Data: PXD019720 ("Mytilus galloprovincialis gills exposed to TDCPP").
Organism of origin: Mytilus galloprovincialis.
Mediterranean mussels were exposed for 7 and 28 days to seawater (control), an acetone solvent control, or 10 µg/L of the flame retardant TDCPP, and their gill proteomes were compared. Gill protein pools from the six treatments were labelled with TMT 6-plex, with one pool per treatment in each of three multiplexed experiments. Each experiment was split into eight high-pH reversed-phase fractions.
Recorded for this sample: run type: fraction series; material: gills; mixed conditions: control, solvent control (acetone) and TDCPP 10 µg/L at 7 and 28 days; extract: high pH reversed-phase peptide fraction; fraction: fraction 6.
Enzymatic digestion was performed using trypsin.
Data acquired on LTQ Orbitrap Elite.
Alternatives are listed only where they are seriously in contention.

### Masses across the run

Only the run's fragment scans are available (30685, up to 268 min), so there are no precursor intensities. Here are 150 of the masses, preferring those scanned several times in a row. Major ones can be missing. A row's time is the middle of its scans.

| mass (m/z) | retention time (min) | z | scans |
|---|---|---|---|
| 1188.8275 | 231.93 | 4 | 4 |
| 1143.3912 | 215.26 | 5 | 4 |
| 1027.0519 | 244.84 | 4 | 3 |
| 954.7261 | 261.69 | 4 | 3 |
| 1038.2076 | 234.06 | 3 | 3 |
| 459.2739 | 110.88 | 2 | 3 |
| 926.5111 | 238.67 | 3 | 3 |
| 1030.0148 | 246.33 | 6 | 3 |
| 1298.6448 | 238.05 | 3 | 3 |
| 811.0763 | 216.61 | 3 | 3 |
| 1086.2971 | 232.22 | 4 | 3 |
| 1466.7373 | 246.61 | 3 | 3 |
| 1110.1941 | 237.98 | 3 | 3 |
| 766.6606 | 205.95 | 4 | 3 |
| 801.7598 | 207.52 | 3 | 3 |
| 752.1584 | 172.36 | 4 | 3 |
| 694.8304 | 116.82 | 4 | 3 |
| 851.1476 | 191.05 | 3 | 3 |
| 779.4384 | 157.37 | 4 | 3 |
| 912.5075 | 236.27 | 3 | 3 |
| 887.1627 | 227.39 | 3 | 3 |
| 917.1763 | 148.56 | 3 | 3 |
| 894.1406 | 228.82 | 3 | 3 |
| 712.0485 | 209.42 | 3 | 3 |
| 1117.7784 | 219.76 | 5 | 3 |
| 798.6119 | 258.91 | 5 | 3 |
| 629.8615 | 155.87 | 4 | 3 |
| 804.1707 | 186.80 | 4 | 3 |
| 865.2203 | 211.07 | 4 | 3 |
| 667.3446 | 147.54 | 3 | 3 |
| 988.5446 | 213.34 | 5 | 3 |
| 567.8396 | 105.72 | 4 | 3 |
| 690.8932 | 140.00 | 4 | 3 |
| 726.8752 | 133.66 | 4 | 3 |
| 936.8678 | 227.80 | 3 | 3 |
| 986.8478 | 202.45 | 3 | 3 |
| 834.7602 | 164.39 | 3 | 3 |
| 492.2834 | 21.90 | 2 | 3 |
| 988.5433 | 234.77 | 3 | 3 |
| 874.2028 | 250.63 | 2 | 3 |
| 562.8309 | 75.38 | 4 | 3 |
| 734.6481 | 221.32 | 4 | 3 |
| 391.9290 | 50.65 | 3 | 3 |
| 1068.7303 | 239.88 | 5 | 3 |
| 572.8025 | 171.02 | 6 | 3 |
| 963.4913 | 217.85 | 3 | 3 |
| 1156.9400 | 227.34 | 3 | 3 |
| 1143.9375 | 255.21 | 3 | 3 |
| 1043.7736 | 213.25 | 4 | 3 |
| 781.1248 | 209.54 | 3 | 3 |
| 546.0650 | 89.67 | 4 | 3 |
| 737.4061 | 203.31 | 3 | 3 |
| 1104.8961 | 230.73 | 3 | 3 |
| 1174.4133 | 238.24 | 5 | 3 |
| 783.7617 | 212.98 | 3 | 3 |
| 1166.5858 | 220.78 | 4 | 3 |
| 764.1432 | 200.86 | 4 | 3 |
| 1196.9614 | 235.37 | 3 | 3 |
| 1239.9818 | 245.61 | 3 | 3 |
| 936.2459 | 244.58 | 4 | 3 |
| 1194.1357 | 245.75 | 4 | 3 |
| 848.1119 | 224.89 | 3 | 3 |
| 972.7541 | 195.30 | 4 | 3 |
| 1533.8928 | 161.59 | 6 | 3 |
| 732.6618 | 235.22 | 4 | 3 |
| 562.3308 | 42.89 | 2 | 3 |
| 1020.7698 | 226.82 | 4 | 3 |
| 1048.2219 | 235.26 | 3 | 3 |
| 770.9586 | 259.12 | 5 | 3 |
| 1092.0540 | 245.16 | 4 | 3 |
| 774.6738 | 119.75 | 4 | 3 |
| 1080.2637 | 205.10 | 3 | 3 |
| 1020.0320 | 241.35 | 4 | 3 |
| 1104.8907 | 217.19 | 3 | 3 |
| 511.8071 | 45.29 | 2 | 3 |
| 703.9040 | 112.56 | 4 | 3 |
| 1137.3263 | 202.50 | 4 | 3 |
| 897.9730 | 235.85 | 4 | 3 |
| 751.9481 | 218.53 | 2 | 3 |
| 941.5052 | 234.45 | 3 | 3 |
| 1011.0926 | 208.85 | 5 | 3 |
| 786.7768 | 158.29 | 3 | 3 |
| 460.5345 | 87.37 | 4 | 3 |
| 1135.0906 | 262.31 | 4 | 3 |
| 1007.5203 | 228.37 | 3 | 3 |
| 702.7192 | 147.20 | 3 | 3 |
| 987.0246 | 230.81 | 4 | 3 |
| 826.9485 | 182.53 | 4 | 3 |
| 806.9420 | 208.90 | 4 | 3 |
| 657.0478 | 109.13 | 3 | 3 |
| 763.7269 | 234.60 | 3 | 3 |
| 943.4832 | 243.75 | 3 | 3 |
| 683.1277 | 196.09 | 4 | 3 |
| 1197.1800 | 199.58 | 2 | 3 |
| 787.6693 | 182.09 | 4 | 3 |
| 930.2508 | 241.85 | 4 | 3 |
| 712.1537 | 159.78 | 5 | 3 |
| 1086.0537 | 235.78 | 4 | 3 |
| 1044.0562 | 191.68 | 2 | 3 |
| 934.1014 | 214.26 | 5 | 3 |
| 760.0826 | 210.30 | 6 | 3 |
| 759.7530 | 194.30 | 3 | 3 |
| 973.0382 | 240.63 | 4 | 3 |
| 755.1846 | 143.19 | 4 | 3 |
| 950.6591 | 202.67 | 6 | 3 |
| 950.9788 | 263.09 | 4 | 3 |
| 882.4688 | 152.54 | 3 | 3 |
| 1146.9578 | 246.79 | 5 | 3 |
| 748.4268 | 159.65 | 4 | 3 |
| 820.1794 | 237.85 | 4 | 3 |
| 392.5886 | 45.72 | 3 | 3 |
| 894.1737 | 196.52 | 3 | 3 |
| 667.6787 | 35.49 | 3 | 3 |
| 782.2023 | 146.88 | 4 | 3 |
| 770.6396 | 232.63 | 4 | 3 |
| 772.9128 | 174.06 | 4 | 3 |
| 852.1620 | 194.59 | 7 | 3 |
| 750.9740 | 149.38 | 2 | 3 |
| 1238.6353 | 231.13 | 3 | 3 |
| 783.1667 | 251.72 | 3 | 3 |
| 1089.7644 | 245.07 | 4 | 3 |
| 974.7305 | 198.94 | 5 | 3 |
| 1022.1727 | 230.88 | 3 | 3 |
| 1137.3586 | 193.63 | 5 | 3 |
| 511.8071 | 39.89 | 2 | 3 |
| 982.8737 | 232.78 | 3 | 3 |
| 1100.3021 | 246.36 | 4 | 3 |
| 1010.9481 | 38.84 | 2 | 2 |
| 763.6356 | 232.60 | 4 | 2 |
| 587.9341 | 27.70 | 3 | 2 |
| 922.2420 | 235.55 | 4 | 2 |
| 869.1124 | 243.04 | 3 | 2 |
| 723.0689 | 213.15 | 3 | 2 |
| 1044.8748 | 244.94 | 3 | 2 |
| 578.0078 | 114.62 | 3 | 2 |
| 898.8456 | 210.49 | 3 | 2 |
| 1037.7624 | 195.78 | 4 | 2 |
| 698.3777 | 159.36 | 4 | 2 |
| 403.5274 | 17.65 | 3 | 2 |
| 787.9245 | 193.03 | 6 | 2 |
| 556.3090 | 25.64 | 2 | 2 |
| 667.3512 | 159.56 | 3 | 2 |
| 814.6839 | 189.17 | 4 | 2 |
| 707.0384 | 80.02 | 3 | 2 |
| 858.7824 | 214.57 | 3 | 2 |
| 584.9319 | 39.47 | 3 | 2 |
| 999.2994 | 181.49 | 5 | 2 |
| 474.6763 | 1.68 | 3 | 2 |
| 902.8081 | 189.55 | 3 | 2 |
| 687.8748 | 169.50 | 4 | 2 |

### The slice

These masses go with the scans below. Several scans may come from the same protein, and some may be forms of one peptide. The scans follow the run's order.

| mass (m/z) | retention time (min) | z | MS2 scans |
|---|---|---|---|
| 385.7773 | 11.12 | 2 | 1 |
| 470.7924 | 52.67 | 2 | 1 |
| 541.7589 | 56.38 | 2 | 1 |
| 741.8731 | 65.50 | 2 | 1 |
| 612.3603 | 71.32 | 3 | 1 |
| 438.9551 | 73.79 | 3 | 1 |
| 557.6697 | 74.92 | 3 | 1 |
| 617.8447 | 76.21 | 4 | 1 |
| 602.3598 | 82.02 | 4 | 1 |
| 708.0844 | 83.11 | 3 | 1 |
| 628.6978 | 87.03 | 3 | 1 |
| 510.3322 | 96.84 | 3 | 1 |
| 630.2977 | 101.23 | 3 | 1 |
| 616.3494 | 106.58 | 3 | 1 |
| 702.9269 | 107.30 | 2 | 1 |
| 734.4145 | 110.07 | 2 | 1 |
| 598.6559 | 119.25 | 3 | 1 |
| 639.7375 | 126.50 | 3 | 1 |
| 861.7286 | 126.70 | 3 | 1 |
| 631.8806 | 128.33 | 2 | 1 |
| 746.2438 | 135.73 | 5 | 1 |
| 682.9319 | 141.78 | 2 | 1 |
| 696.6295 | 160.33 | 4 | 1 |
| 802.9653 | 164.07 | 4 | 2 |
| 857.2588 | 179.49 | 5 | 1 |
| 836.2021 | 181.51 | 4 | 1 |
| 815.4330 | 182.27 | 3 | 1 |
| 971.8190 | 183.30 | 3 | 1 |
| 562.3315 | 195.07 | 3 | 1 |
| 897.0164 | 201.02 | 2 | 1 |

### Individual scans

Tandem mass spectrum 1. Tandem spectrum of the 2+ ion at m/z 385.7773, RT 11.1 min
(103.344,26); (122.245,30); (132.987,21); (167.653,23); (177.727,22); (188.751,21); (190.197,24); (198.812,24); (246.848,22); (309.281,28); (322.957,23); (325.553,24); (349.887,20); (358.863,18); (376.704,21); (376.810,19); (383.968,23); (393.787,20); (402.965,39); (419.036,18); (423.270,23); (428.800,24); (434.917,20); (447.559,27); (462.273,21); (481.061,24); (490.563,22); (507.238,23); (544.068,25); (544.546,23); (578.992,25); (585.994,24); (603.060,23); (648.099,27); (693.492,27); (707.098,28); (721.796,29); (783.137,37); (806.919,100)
Marked peaks: none made
First choice: no peptide assigned

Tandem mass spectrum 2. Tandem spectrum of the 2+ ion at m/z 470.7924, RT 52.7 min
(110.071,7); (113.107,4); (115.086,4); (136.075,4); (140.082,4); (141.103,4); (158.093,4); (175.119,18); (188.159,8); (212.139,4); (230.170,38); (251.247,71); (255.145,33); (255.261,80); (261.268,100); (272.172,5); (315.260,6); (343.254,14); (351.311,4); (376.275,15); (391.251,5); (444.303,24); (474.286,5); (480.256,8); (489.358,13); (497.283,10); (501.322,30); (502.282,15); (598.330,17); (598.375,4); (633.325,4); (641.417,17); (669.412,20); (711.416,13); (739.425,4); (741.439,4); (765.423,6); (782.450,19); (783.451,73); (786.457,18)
Marked peaks: [(158.093, "y1-NH3"), (175.119, "y1"), (230.170, "intact tag"), (255.145, "y2-NH3"), (272.172, "y2"), (315.260, "a1"), (343.254, "b1"), (444.303, "b2"), (480.256, "y5-NH3"), (497.283, "y5"), (501.322, "b3"), (598.330, "y6"), (598.375, "b4"), (641.417, "a5"), (669.412, "b5")]
First choice: (tmt)-LTGPAPR
Probability: 0.99
Protein: Uncharacterized protein (MGAL_10B087036, A0A8B6GMT0)

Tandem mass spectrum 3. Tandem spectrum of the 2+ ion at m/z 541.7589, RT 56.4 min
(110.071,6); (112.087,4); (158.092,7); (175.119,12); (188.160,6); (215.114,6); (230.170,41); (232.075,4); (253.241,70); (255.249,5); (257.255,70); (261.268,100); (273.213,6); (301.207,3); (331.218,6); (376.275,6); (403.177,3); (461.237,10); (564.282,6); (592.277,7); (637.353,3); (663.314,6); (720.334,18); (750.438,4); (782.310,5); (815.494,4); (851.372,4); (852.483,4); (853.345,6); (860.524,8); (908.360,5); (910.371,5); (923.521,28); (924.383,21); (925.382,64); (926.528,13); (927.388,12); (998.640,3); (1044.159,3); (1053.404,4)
Marked peaks: [(112.087, "imm. R-NH3"), (158.092, "y1-NH3"), (175.119, "y1"), (215.114, "y2-NH3"), (230.170, "intact tag"), (273.213, "a1"), (301.207, "b1"), (403.177, "y4-NH3"), (461.237, "b2"), (564.282, "a3"), (592.277, "b3"), (663.314, "b4"), (720.334, "b5"), (782.310, "y7"), (851.372, "b6")]
First choice: (tmt)-AC(cam)MAGMGR
Probability: 0.99
Protein: Melanoma-associated antigen p97 (MGAL_10B061956, A0A8B6ENF7)

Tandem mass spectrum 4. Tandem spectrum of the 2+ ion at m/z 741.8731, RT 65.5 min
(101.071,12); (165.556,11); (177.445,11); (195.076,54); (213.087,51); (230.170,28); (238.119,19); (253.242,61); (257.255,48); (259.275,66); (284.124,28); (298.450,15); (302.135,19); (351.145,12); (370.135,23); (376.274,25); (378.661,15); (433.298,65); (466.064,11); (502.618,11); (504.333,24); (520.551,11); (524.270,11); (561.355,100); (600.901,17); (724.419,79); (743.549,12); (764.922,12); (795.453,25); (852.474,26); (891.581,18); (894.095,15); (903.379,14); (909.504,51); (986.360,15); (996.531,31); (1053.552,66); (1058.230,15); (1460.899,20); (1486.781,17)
Marked peaks: [(101.071, "imm. Q"), (213.087, "b2-H2O"), (230.170, "intact tag"), (284.124, "b3-H2O"), (302.135, "b3"), (376.274, "y1"), (433.298, "y2"), (504.333, "y3"), (561.355, "y4"), (724.419, "y5"), (795.453, "y6"), (852.474, "y7"), (909.504, "y8"), (996.531, "y9"), (1053.552, "y10")]
First choice: (ac)-STAQGSGGAYGAGK(tmt)
Probability: 0.99
Protein: Synaptogyrin (MGAL_10B020067, A0A8B6GEA7)

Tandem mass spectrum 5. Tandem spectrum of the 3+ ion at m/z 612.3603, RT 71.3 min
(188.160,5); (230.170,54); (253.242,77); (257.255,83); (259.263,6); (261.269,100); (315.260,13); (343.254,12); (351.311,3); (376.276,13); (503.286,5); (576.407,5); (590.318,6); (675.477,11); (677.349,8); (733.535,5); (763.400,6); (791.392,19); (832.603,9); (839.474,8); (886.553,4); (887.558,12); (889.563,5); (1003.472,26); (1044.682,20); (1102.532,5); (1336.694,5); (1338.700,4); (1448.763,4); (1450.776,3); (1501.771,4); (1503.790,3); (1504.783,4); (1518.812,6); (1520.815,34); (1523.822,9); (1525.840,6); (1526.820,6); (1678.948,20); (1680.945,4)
Marked peaks: [(230.170, "intact tag"), (315.260, "a1"), (343.254, "b1"), (376.276, "y1"), (503.286, "b2"), (590.318, "b3"), (677.349, "b4"), (733.535, "y2"), (763.400, "a5"), (791.392, "b5"), (832.603, "y3"), (1003.472, "b7"), (1044.682, "y5"), (1102.532, "b8")]
First choice: (tmt)-IC(cam)SSNPDVK(tmt)K(tmt)
Probability: 0.99
Protein: Tubulin polymerization-promoting protein family member 3 (MGAL_10B070910, A0A8B6EIH5)

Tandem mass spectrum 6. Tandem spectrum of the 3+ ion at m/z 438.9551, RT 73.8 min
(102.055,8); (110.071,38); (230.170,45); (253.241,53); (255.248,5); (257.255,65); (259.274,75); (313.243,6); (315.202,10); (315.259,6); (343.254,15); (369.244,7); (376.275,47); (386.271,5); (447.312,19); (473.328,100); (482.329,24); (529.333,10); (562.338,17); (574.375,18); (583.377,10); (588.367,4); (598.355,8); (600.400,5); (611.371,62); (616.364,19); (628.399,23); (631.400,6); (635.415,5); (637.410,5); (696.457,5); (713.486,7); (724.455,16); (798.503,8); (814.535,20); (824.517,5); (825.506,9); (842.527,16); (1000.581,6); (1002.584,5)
Marked peaks: [(102.055, "imm. E"), (230.170, "intact tag"), (376.275, "y1"), (386.271, "b1"), (473.328, "y2"), (482.329, "b2-NH3"), (574.375, "y3"), (600.400, "a3"), (611.371, "b3-NH3"), (628.399, "b3"), (724.455, "b4-NH3"), (814.535, "a5"), (824.517, "b5-H2O"), (825.506, "b5-NH3"), (842.527, "b5")]
First choice: (tmt)-RIEITPK(tmt)
Probability: 0.99
Protein: Beta'-coat protein (MGAL_10B047961, A0A8B6CNW7)

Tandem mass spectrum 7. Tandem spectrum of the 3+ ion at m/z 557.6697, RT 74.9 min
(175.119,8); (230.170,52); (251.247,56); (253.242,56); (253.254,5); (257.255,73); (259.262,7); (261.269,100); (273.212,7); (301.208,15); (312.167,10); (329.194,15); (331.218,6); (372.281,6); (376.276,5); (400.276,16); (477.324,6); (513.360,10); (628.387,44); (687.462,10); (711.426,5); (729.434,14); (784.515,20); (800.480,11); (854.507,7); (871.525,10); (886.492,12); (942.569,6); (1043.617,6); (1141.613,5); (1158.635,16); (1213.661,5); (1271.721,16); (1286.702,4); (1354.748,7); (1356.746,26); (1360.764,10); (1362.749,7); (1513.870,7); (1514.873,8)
Marked peaks: [(175.119, "y1"), (230.170, "intact tag"), (273.212, "a1"), (301.208, "b1"), (312.167, "y3-NH3"), (329.194, "y3"), (372.281, "a2"), (400.276, "b2"), (513.360, "b3"), (628.387, "b4"), (711.426, "b5-H2O"), (729.434, "b5"), (800.480, "b6"), (854.507, "y6-NH3"), (942.569, "y7"), (1043.617, "y8"), (1141.613, "y9-NH3"), (1158.635, "y9"), (1271.721, "y10")]
First choice: (tmt)-AVLDTAANK(tmt)PGR
Probability: 0.99
Protein: Solute carrier family 3 (Neutral and basic amino acid transporter), member 1 (MGAL_10B091771, A0A8B6HIA3)

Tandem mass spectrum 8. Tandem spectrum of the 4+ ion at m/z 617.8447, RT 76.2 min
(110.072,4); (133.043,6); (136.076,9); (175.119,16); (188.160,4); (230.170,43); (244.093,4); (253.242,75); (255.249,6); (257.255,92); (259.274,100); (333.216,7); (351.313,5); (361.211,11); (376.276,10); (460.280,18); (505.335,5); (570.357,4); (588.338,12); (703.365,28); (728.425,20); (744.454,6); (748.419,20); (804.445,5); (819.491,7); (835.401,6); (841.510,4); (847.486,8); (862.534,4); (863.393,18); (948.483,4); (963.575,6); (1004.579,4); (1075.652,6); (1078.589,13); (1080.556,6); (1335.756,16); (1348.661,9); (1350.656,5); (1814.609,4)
Marked peaks: [(133.043, "imm. C(cam)"), (175.119, "y1"), (230.170, "intact tag"), (333.216, "a1"), (361.211, "b1"), (460.280, "b2"), (588.338, "b3"), (703.365, "b4"), (744.454, "y4-NH3"), (835.401, "a5"), (862.534, "y5"), (863.393, "b5"), (963.575, "y6")]
First choice: (tmt)-MVQDC(cam)IGK(tmt)DTTTK(tmt)QR
Probability: 0.99
Protein: Tubulin polymerization-promoting protein family member 3 (MGAL_10B070910, A0A8B6EIH5)

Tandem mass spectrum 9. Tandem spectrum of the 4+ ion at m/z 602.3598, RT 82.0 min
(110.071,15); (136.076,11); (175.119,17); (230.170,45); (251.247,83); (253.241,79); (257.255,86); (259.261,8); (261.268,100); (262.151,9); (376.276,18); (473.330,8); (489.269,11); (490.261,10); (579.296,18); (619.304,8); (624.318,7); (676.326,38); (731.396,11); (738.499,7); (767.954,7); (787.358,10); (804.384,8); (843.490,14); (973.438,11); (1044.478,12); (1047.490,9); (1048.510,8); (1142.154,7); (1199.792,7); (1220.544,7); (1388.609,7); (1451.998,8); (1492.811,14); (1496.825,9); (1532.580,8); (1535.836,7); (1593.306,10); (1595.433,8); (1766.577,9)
Marked peaks: [(175.119, "y1"), (230.170, "intact tag"), (262.151, "y2"), (490.261, "y4"), (619.304, "y5"), (676.326, "y6"), (787.358, "y7-NH3"), (804.384, "y7")]
First choice: (tmt)-K(tmt)K(tmt)LTITETQGEDISR
Probability: 0.90
Protein: Dynein intermediate chain 1, axonemal (MGAL_10B006669, A0A8B6GJK9)

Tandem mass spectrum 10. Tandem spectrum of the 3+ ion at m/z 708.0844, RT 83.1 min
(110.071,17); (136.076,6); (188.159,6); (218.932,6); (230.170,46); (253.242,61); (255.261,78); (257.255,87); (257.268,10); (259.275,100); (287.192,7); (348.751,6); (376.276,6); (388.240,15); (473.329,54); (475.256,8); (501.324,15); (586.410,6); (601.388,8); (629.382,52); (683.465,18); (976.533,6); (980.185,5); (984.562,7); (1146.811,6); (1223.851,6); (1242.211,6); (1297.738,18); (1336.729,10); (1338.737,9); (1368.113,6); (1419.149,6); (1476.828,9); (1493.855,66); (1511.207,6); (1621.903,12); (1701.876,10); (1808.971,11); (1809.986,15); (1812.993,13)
Marked peaks: [(230.170, "intact tag"), (287.192, "b1"), (376.276, "y1"), (388.240, "b2"), (473.329, "y2"), (501.324, "b3"), (586.410, "y3"), (601.388, "a4"), (629.382, "b4"), (683.465, "y4"), (1297.738, "y9"), (1476.828, "y11-NH3"), (1493.855, "y11"), (1621.903, "y12")]
First choice: (tmt)-GTIQPVSENQRPLPK(tmt)
Probability: 0.99
Protein: Mitochondria-eating protein (MGAL_10B012113, A0A8B6CKV4)

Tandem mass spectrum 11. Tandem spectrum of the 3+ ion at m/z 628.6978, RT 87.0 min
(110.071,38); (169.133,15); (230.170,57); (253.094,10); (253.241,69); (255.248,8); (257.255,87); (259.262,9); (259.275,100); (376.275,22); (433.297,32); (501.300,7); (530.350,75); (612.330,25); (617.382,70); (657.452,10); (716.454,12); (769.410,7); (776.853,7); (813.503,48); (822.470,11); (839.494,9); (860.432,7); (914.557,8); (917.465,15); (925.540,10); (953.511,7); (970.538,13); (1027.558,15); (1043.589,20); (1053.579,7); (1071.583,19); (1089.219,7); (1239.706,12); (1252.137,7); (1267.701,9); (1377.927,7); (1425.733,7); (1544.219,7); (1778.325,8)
Marked peaks: [(230.170, "intact tag"), (376.275, "y1"), (433.297, "y2"), (501.300, "b2"), (530.350, "y3"), (612.330, "b3-NH3"), (617.382, "y4"), (716.454, "y5"), (813.503, "y6"), (822.470, "b5-NH3"), (839.494, "b5"), (914.557, "y7"), (953.511, "b6-NH3"), (970.538, "b6"), (1043.589, "a7"), (1053.579, "b7-H2O"), (1071.583, "b7"), (1239.706, "a9"), (1267.701, "b9")]
First choice: (tmt)-DRQPLMTPVSPGK(tmt)
Probability: 0.99
Protein: GH29D-like beta-sandwich domain-containing protein (MGAL_10B052895, A0A8B6BV77)

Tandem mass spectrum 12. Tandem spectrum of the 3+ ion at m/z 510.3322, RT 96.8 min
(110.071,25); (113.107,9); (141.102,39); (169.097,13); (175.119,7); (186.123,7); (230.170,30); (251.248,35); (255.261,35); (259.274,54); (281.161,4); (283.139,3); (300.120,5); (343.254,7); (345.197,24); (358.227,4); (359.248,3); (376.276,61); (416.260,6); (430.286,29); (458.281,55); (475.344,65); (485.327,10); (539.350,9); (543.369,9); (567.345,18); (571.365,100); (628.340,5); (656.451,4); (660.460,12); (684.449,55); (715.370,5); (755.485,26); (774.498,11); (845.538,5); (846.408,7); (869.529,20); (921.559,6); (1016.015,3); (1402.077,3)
Marked peaks: [(230.170, "intact tag"), (345.197, "b1"), (359.248, "y1-NH3"), (376.276, "y1"), (430.286, "a2"), (458.281, "b2"), (543.369, "a3"), (571.365, "b3"), (656.451, "a4"), (684.449, "b4"), (755.485, "b5"), (774.498, "y4"), (845.538, "y5")]
First choice: (tmt)-DLIIAERLK(tmt)
Probability: 0.99
Protein: DDE-1 domain-containing protein (MGAL_10B007092, A0A8B6EM43)

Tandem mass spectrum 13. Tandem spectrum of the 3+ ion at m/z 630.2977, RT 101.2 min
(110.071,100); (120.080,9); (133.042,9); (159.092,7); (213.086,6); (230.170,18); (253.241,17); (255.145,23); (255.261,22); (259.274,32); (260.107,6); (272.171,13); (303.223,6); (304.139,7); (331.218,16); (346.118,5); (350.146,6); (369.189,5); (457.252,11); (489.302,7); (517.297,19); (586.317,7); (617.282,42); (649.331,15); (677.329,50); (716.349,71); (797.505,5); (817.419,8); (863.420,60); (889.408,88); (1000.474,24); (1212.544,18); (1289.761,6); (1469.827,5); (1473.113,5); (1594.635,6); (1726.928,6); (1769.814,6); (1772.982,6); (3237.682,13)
Marked peaks: [(110.071, "imm. H"), (120.080, "imm. F"), (133.042, "imm. C(cam)"), (159.092, "imm. W"), (213.086, "int(PD)"), (230.170, "intact tag"), (255.145, "y2-NH3"), (260.107, "int(VC(cam))"), (272.171, "y2"), (303.223, "a1"), (331.218, "b1"), (346.118, "int(C(cam)AN)"), (350.146, "int(PDH)"), (369.189, "y3-NH3"), (457.252, "y4"), (489.302, "a2"), (517.297, "b2"), (617.282, "y5"), (649.331, "a3"), (677.329, "b3"), (716.349, "y6"), (863.420, "y7"), (889.408, "b5"), (1000.474, "y8")]
First choice: (tmt)-TWC(cam)PDHFVC(cam)ANPR
Probability: 0.99
Protein: LIM domain-binding protein 3 (MGAL_10B062920, A0A8B6DNG4)

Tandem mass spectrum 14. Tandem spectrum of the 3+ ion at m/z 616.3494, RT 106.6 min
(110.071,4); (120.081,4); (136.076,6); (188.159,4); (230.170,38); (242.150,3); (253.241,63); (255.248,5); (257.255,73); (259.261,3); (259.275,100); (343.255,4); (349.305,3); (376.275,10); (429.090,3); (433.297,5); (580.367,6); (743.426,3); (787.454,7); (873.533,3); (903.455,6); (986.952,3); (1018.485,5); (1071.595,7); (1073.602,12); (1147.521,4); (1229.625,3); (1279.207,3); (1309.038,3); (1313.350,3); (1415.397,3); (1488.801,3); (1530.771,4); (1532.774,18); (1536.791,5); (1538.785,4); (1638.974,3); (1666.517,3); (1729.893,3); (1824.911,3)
Marked peaks: [(120.081, "imm. F"), (136.076, "imm. Y"), (230.170, "intact tag"), (343.255, "b1"), (376.275, "y1"), (433.297, "y2"), (580.367, "y3"), (743.426, "y4"), (903.455, "y5"), (1018.485, "y6"), (1147.521, "y7")]
First choice: (tmt)-LK(tmt)EDC(cam)YFGK(tmt)
Probability: 0.90
Protein: Voltage-dependent calcium channel alpha-2/delta-4 (MGAL_10B051498, A0A8B6ET32)

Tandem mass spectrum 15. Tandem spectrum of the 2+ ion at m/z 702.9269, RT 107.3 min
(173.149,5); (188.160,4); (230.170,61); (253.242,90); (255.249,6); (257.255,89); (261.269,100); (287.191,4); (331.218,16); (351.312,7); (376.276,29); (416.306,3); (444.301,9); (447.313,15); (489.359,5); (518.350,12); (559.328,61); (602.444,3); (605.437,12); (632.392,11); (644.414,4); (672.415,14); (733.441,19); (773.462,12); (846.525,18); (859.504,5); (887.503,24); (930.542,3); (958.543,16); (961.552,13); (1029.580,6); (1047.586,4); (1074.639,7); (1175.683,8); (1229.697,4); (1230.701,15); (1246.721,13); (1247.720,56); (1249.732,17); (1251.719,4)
Marked peaks: [(230.170, "intact tag"), (331.218, "b1"), (376.276, "y1"), (416.306, "a2"), (444.301, "b2"), (447.313, "y2"), (518.350, "y3"), (559.328, "b3"), (632.392, "y4"), (644.414, "a4"), (672.415, "b4"), (733.441, "y5"), (773.462, "b5"), (846.525, "y6"), (859.504, "a6"), (887.503, "b6"), (930.542, "a7"), (958.543, "b7"), (961.552, "y7"), (1029.580, "b8"), (1074.639, "y8")]
First choice: (tmt)-TLDLTNAAK(tmt)
Probability: 0.99
Protein: Tubulin polymerization-promoting protein family member 3 (MGAL_10B070910, A0A8B6EIH5)

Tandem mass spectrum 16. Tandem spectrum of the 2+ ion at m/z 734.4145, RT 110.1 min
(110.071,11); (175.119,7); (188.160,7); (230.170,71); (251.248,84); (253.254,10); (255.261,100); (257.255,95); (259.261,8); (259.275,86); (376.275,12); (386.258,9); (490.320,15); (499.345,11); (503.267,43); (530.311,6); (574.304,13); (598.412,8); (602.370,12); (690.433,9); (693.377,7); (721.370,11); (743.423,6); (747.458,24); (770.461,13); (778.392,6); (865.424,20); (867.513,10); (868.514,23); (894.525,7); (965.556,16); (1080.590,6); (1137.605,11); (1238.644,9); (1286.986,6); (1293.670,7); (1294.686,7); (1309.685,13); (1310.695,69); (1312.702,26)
Marked peaks: [(230.170, "intact tag"), (376.275, "y1"), (490.320, "y3"), (503.267, "b3"), (574.304, "b4"), (690.433, "y5"), (693.377, "a5"), (721.370, "b5"), (747.458, "y6"), (778.392, "b6"), (865.424, "b7"), (894.525, "y7"), (965.556, "y8"), (1080.590, "y9"), (1137.605, "y10")]
First choice: (tmt)-TGDAFGSLGGK(tmt)
Probability: 0.99
Protein: Uncharacterized protein (MGAL_10B003980, A0A8B6EQN5)

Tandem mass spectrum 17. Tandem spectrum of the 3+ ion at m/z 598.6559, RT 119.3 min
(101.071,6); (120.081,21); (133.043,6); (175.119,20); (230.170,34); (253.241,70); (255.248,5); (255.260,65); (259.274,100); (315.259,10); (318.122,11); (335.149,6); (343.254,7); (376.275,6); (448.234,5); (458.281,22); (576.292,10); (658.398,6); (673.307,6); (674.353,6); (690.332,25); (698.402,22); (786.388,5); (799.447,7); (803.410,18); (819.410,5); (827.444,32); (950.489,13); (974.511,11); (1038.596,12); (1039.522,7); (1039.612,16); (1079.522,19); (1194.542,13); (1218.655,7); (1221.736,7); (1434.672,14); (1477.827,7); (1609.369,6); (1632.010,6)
Marked peaks: [(101.071, "imm. Q"), (120.081, "imm. F"), (133.043, "imm. C(cam)"), (175.119, "y1"), (230.170, "intact tag"), (315.259, "a1"), (318.122, "y2-NH3"), (335.149, "y2"), (343.254, "b1"), (448.234, "y3"), (576.292, "y4"), (673.307, "y5-NH3"), (690.332, "y5"), (698.402, "b4-NH3"), (786.388, "y6-NH3"), (803.410, "y6"), (827.444, "b5-NH3"), (950.489, "y7"), (974.511, "b6-NH3"), (1079.522, "y8"), (1194.542, "y9"), (1218.655, "b8"), (1434.672, "y11-NH3")]
First choice: (tmt)-ITRDEFLNQLC(cam)R
Probability: 0.99
Protein: Sulfhydryl light chain (MGAL_10B003648, A0A8B6FBT9)

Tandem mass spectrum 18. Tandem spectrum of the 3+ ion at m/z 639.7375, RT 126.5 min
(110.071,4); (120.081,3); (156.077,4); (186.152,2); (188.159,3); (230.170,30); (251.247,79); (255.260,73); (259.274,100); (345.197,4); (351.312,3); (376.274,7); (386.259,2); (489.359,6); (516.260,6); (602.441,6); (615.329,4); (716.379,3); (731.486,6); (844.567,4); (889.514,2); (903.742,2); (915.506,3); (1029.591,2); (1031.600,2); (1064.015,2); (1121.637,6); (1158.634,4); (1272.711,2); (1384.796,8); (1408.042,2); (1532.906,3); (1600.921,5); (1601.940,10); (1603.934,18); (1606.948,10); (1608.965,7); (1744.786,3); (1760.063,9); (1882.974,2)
Marked peaks: [(230.170, "intact tag"), (345.197, "b1"), (376.274, "y1"), (489.359, "y2"), (516.260, "b3"), (602.441, "y3"), (615.329, "b4"), (716.379, "b5"), (731.486, "y4"), (844.567, "y5")]
First choice: (tmt)-DGNVTK(tmt)LELLK(tmt)
Probability: 0.90
Protein: Sulfhydryl light chain (MGAL_10B003648, A0A8B6FBT9)

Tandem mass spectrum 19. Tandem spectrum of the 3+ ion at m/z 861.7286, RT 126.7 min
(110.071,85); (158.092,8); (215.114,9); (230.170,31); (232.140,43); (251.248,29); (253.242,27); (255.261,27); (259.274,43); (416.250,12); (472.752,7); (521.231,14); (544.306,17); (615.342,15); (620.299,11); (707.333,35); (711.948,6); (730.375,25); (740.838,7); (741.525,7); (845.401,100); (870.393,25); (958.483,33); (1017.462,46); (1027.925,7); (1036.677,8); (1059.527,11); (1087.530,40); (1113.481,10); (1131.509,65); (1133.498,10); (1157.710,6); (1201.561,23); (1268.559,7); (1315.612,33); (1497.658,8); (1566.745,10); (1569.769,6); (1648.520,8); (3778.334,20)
Marked peaks: [(110.071, "imm. H"), (158.092, "y1-NH3"), (215.114, "y2-NH3"), (230.170, "intact tag"), (232.140, "y2"), (416.250, "b1"), (521.231, "y5"), (544.306, "b2"), (615.342, "b3"), (620.299, "y6"), (707.333, "y7"), (730.375, "b4"), (845.401, "b5"), (870.393, "y8"), (958.483, "b6"), (1017.462, "y9"), (1059.527, "a7"), (1087.530, "b7"), (1113.481, "y10-H2O"), (1131.509, "y10"), (1201.561, "b8"), (1268.559, "y11"), (1315.612, "b9")]
First choice: (tmt)-WQADDLENNHNFYSVSSDGR
Probability: 0.99
Protein: Dynein intermediate chain 1, axonemal (MGAL_10B006669, A0A8B6GJK9)

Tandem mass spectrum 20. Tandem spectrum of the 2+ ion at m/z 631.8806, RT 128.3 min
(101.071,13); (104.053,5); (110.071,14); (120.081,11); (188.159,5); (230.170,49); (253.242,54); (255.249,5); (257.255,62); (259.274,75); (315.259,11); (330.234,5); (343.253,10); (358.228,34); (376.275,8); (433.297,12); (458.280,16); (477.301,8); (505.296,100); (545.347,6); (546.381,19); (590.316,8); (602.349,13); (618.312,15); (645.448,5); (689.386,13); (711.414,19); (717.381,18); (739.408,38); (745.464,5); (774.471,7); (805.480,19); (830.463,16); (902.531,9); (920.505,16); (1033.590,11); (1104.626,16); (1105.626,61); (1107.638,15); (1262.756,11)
Marked peaks: [(230.170, "intact tag"), (315.259, "a1"), (343.253, "b1"), (376.275, "y1"), (433.297, "y2"), (458.280, "b2"), (546.381, "y3"), (590.316, "a3"), (618.312, "b3"), (645.448, "y4"), (689.386, "a4"), (717.381, "b4"), (805.480, "y5"), (830.463, "b5"), (920.505, "y6"), (1262.756, "parent")]
First choice: (tmt)-LDC(cam)VLGK(tmt)
Probability: 0.99
Protein: Melanoma-associated antigen p97 (MGAL_10B061956, A0A8B6ENF7)

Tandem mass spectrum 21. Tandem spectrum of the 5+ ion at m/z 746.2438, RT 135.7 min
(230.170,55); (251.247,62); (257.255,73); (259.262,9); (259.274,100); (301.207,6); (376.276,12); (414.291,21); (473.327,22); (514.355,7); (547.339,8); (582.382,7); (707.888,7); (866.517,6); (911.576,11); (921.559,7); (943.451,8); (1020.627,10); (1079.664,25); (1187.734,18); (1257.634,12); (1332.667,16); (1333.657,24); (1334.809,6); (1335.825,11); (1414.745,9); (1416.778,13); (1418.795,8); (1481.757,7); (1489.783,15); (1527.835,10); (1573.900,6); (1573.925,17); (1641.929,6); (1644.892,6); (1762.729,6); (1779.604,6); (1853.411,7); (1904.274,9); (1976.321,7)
Marked peaks: [(230.170, "intact tag"), (376.276, "y1"), (707.888, "b8++"), (1187.734, "y6"), (1414.745, "b8"), (1527.835, "b9"), (1573.925, "y10")]
First choice: (tmt)-VK(tmt)ETGYYDLLGVK(tmt)PTSTPDEIK(tmt)K(tmt)
Probability: 0.60
Protein: DnaJ homolog subfamily A member 1 (MGAL_10B072769, A0A8B6BTV6), if the peptide is right

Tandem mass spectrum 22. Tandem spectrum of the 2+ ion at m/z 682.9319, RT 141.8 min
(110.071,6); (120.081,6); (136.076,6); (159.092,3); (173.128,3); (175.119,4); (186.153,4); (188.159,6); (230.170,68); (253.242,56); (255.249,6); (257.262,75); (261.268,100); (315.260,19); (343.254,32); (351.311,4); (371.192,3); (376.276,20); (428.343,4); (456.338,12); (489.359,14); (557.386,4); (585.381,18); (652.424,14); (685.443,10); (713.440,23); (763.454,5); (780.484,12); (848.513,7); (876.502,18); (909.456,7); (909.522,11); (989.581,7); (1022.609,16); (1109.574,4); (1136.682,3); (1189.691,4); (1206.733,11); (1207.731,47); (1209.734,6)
Marked peaks: [(136.076, "imm. Y"), (230.170, "intact tag"), (315.260, "a1"), (343.254, "b1"), (371.192, "int(IEQ)"), (376.276, "y1"), (428.343, "a2"), (456.338, "b2"), (489.359, "y2"), (557.386, "a3"), (585.381, "b3"), (652.424, "y3"), (685.443, "a4"), (713.440, "b4"), (763.454, "y4-NH3"), (780.484, "y4"), (848.513, "a5"), (876.502, "b5"), (909.522, "y5"), (989.581, "b6"), (1022.609, "y6")]
First choice: (tmt)-LIEQYLK(tmt)
Probability: 0.99
Protein: WD40 repeat-containing protein SMU1 (MGAL_10B051320, A0A8B6H1G0)

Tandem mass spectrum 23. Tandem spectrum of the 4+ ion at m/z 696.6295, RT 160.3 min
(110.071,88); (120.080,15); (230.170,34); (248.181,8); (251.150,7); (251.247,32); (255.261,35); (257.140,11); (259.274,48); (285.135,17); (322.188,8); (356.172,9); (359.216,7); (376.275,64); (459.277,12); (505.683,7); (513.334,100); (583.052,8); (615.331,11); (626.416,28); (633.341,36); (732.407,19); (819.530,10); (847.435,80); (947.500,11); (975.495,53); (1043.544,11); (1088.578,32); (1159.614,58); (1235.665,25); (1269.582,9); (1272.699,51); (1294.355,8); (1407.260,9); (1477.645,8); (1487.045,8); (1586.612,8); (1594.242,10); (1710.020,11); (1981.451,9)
Marked peaks: [(110.071, "imm. H"), (120.080, "imm. F"), (230.170, "intact tag"), (251.150, "int(IH)"), (257.140, "int(HF-CO)"), (285.135, "int(HF)"), (322.188, "int(AIH)"), (356.172, "int(HFA)"), (376.275, "y1"), (459.277, "b2"), (513.334, "y2"), (615.331, "b4-H2O"), (626.416, "y3"), (633.341, "b4"), (732.407, "b5"), (847.435, "b6"), (947.500, "a7"), (975.495, "b7"), (1043.544, "y7"), (1088.578, "b8"), (1159.614, "b9"), (1272.699, "b10")]
First choice: (tmt)-QTSSVDQLAIHFALDGNMIHK(tmt)
Probability: 0.99
Protein: Dynein intermediate chain 1, axonemal (MGAL_10B006669, A0A8B6GJK9)

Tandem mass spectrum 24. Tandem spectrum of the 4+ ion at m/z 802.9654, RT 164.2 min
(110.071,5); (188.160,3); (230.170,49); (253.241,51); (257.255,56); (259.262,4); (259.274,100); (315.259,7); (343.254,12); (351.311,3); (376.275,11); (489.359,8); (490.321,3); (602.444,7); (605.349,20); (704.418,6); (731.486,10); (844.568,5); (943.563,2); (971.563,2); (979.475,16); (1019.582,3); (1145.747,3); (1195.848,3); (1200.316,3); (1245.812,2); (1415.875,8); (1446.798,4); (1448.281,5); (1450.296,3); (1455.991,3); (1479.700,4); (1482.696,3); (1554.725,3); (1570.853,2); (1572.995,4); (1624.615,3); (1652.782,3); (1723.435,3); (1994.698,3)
Relative to scan 18, this peptide measures about 1291.64 Da heavier. The peaks in common include that scan's y1, y2, y3, y4 and y5.
Marked peaks: [(230.170, "intact tag"), (315.259, "a1"), (343.254, "b1"), (376.275, "y1"), (489.359, "y2"), (490.321, "b2"), (602.444, "y3"), (605.349, "b3"), (704.418, "b4"), (731.486, "y4"), (844.568, "y5"), (979.475, "b6"), (1572.995, "y10")]
First choice: (tmt)-IFDVC(cam)DANK(tmt)DGNVTK(tmt)LELLK(tmt)
Probability: 0.99
Protein: Sulfhydryl light chain (MGAL_10B003648, A0A8B6FBT9)

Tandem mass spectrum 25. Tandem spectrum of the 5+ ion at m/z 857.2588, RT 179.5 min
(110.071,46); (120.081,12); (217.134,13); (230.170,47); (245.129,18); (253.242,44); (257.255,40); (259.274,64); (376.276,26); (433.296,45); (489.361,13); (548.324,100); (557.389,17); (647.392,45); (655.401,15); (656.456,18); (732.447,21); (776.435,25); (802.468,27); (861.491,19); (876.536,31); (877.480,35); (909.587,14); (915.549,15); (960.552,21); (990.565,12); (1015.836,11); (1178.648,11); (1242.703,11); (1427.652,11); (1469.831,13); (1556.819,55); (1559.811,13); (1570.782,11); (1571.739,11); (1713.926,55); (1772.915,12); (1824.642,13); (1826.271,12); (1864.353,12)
Marked peaks: [(110.071, "imm. H"), (120.081, "imm. F"), (230.170, "intact tag"), (376.276, "y1"), (433.296, "y2"), (548.324, "y3"), (557.389, "b3"), (647.392, "y4"), (656.456, "b4"), (776.435, "y5"), (876.536, "b6"), (877.480, "y6"), (990.565, "y7")]
First choice: (tmt)-TLLVYGHLDVQPAHK(tmt)DDGWDTEPFVLTEVDGK(tmt)
Probability: 0.90
Protein: Cytosolic nonspecific dipeptidase (MGAL_10B086191, A0A8B6FAQ9)

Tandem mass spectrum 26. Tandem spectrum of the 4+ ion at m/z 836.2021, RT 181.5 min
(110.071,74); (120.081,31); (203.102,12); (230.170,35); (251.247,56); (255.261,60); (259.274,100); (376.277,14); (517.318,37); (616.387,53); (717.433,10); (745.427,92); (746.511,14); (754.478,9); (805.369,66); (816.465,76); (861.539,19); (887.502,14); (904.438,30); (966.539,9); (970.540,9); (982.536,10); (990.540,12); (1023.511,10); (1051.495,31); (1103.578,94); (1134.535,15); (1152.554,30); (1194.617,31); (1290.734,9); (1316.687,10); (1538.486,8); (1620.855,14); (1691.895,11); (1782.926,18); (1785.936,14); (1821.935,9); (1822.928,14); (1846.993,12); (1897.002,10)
Marked peaks: [(120.081, "imm. F"), (230.170, "intact tag"), (517.318, "b3"), (616.387, "b4"), (717.433, "a5"), (745.427, "b5"), (746.511, "y4"), (816.465, "b6"), (861.539, "y5"), (887.502, "b7"), (970.540, "b8-H2O"), (1103.578, "b9")]
First choice: (tmt)-SISVEAATDIFMGLDDNK(tmt)DDK(tmt)ITR
Probability: 0.90
Protein: Sulfhydryl light chain (MGAL_10B003648, A0A8B6FBT9)

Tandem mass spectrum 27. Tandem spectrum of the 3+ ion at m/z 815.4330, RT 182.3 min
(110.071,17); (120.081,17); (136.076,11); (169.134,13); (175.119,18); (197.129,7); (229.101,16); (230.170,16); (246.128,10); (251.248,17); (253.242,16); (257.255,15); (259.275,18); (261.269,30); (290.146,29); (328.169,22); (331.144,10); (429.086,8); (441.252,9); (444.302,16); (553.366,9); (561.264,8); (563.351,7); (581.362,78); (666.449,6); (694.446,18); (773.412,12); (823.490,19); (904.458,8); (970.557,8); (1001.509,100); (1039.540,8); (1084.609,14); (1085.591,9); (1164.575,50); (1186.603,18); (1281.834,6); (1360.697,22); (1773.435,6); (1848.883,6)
Marked peaks: [(110.071, "imm. H"), (120.081, "imm. F"), (136.076, "imm. Y"), (169.134, "int(PV-CO)"), (175.119, "y1"), (197.129, "int(PV)"), (229.101, "int(PM)"), (230.170, "intact tag"), (290.146, "y2"), (328.169, "int(PMV)"), (441.252, "int(PMVI)"), (444.302, "b2"), (553.366, "a3"), (561.264, "y5"), (563.351, "b3-H2O"), (581.362, "b3"), (666.449, "a4"), (694.446, "b4"), (773.412, "y7"), (823.490, "b5"), (904.458, "y8"), (970.557, "b6"), (1001.509, "y9"), (1084.609, "b7"), (1164.575, "y10"), (1360.697, "y12")]
First choice: (tmt)-LTHIEFNPVYPMVIVGDDR
Probability: 0.99
Protein: Dynein intermediate chain 1, axonemal (MGAL_10B006669, A0A8B6GJK9)

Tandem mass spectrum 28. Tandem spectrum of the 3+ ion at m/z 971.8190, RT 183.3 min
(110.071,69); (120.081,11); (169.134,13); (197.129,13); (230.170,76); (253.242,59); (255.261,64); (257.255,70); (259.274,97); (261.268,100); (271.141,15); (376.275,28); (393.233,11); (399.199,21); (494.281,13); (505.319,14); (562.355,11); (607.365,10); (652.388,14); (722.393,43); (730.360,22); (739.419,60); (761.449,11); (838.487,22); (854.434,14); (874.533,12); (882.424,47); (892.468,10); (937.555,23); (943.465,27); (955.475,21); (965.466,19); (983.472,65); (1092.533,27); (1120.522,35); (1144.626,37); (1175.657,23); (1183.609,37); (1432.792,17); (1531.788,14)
Marked peaks: [(110.071, "imm. H"), (120.081, "imm. F"), (169.134, "int(PV-CO)"), (197.129, "int(PV)"), (230.170, "intact tag"), (376.275, "y1"), (393.233, "b1"), (494.281, "b2"), (505.319, "y2"), (607.365, "b3"), (652.388, "y3"), (722.393, "b4"), (739.419, "y4"), (838.487, "y5"), (854.434, "a5"), (882.424, "b5"), (937.555, "y6"), (955.475, "a6"), (965.466, "b6-H2O"), (983.472, "b6"), (1092.533, "a7"), (1120.522, "b7")]
First choice: (tmt)-YTIDC(cam)THPVEDGIMDVVSFEK(tmt)
Probability: 0.99
Protein: Large ribosomal subunit protein eL22 (MGAL_10B090182, A0A8B6F9E7)

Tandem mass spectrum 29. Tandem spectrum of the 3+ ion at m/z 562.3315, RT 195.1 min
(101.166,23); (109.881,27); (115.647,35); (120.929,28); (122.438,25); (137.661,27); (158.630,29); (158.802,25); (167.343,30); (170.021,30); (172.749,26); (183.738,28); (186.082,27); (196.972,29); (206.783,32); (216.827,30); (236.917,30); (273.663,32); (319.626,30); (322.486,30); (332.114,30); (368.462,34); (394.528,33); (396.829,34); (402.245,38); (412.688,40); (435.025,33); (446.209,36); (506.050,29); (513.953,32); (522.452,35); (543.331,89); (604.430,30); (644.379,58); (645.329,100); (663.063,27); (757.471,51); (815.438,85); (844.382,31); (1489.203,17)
Marked peaks: [(402.245, "y3"), (543.331, "b3"), (644.379, "b4"), (645.329, "y6"), (757.471, "b5"), (815.438, "y8")]
First choice: (tmt)-VVDTLLGLGADINR
Probability: 0.90
Protein: GH29D-like beta-sandwich domain-containing protein (MGAL_10B052895, A0A8B6BV77)

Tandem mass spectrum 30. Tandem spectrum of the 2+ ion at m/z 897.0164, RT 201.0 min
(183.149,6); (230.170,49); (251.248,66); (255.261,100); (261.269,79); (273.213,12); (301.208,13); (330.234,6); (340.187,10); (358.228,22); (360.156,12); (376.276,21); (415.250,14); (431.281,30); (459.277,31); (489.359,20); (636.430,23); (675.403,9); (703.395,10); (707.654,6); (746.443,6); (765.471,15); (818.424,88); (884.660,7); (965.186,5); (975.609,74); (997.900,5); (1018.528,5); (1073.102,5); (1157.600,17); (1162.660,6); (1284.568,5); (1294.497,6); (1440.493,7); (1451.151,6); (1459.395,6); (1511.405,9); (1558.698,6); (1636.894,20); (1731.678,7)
Marked peaks: [(230.170, "intact tag"), (273.213, "a1"), (301.208, "b1"), (330.234, "a2"), (340.187, "int(PLE)"), (358.228, "b2"), (360.156, "int(PFD)"), (376.276, "y1"), (431.281, "a3"), (459.277, "b3"), (489.359, "y2"), (636.430, "y3"), (675.403, "a5"), (703.395, "b5"), (765.471, "y4"), (818.424, "b6"), (975.609, "y6"), (1157.600, "b9")]
First choice: (tmt)-AGTPFDPLEFIK(tmt)
Probability: 0.99
Protein: Synaptogyrin (MGAL_10B020067, A0A8B6GEA7)

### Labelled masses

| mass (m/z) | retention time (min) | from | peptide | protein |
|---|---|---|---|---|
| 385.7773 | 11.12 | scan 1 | unlabelled | - |
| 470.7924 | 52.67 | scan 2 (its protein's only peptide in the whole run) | (tmt)-LTGPAPR | Uncharacterized protein (A0A8B6GMT0) (rests on one peptide) |
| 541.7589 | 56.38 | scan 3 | (tmt)-AC(cam)MAGMGR | Melanoma-associated antigen p97 (A0A8B6ENF7) |
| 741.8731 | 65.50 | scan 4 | (ac)-STAQGSGGAYGAGK(tmt) | Synaptogyrin (A0A8B6GEA7) |
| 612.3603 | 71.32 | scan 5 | (tmt)-IC(cam)SSNPDVK(tmt)K(tmt) | Tubulin polymerization-promoting protein family member 3 (A0A8B6EIH5) |
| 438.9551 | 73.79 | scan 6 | (tmt)-RIEITPK(tmt) | Beta'-coat protein (A0A8B6CNW7) |
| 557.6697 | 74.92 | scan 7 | (tmt)-AVLDTAANK(tmt)PGR | Solute carrier family 3 (Neutral and basic amino acid transporter), member 1 (A0A8B6HIA3) |
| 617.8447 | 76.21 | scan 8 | (tmt)-MVQDC(cam)IGK(tmt)DTTTK(tmt)QR | Tubulin polymerization-promoting protein family member 3 (A0A8B6EIH5) |
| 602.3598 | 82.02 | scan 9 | (tmt)-K(tmt)K(tmt)LTITETQGEDISR | Dynein intermediate chain 1, axonemal (A0A8B6GJK9) |
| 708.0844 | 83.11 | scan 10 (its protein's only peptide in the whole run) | (tmt)-GTIQPVSENQRPLPK(tmt) | Mitochondria-eating protein (A0A8B6CKV4) (rests on one peptide) |
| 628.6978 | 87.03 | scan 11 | (tmt)-DRQPLMTPVSPGK(tmt) | GH29D-like beta-sandwich domain-containing protein (A0A8B6BV77) |
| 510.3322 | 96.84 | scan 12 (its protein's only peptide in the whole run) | (tmt)-DLIIAERLK(tmt) | DDE-1 domain-containing protein (A0A8B6EM43) (rests on one peptide) |
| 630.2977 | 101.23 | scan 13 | (tmt)-TWC(cam)PDHFVC(cam)ANPR | LIM domain-binding protein 3 (A0A8B6DNG4) |
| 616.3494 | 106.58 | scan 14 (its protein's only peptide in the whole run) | (tmt)-LK(tmt)EDC(cam)YFGK(tmt) | Voltage-dependent calcium channel alpha-2/delta-4 (A0A8B6ET32) (rests on one peptide) |
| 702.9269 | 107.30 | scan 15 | (tmt)-TLDLTNAAK(tmt) | Tubulin polymerization-promoting protein family member 3 (A0A8B6EIH5) |
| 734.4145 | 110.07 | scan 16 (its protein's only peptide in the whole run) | (tmt)-TGDAFGSLGGK(tmt) | Uncharacterized protein (A0A8B6EQN5) (rests on one peptide) |
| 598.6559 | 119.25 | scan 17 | (tmt)-ITRDEFLNQLC(cam)R | Sulfhydryl light chain (A0A8B6FBT9) |
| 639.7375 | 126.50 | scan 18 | (tmt)-DGNVTK(tmt)LELLK(tmt) | Sulfhydryl light chain (A0A8B6FBT9) |
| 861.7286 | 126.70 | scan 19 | (tmt)-WQADDLENNHNFYSVSSDGR | Dynein intermediate chain 1, axonemal (A0A8B6GJK9) |
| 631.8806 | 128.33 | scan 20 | (tmt)-LDC(cam)VLGK(tmt) | Melanoma-associated antigen p97 (A0A8B6ENF7) |
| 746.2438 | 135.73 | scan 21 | (tmt)-VK(tmt)ETGYYDLLGVK(tmt)PTSTPDEIK(tmt)K(tmt) (uncertain) | DnaJ homolog subfamily A member 1 (A0A8B6BTV6), if the peptide is right |
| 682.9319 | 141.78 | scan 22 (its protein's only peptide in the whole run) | (tmt)-LIEQYLK(tmt) | WD40 repeat-containing protein SMU1 (A0A8B6H1G0) (rests on one peptide) |
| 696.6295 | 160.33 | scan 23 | (tmt)-QTSSVDQLAIHFALDGNMIHK(tmt) | Dynein intermediate chain 1, axonemal (A0A8B6GJK9) |
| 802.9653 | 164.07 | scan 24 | (tmt)-IFDVC(cam)DANK(tmt)DGNVTK(tmt)LELLK(tmt) | Sulfhydryl light chain (A0A8B6FBT9) |
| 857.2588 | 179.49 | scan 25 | (tmt)-TLLVYGHLDVQPAHK(tmt)DDGWDTEPFVLTEVDGK(tmt) | Cytosolic nonspecific dipeptidase (A0A8B6FAQ9) |
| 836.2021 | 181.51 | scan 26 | (tmt)-SISVEAATDIFMGLDDNK(tmt)DDK(tmt)ITR | Sulfhydryl light chain (A0A8B6FBT9) |
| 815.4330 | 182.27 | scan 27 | (tmt)-LTHIEFNPVYPMVIVGDDR | Dynein intermediate chain 1, axonemal (A0A8B6GJK9) |
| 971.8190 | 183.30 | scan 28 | (tmt)-YTIDC(cam)THPVEDGIMDVVSFEK(tmt) | Large ribosomal subunit protein eL22 (A0A8B6F9E7) |
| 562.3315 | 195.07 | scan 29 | (tmt)-VVDTLLGLGADINR | GH29D-like beta-sandwich domain-containing protein (A0A8B6BV77) |
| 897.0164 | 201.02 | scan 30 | (tmt)-AGTPFDPLEFIK(tmt) | Synaptogyrin (A0A8B6GEA7) |

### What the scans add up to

- Scans 3 and 20: 2 peptides of Melanoma-associated antigen p97 (MGAL_10B061956, A0A8B6ENF7). These scans cover residues 415-421 and 492-499 of its 777 residues.
- Scans 4 and 30: 2 peptides of Synaptogyrin (MGAL_10B020067, A0A8B6GEA7). These scans cover residues 2-27 of its 226 residues.
- Scans 5, 8 and 15: 3 peptides of Tubulin polymerization-promoting protein family member 3 (MGAL_10B070910, A0A8B6EIH5). These scans cover residues 39-53, 69-77 and 110-119 of its 179 residues.
- Scans 9, 19, 23 and 27: 4 peptides of Dynein intermediate chain 1, axonemal (MGAL_10B006669, A0A8B6GJK9). These scans cover residues 96-116, 260-274, 434-453 and 642-660 of its 715 residues.
- Scans 11 and 29: 2 peptides of GH29D-like beta-sandwich domain-containing protein (MGAL_10B052895, A0A8B6BV77). These scans cover residues 375-387 and 599-612 of its 655 residues.
- Scans 17, 18, 24 and 26: 4 peptides of Sulfhydryl light chain (MGAL_10B003648, A0A8B6FBT9). These scans cover residues 11-30 and 39-71 of its 137 residues.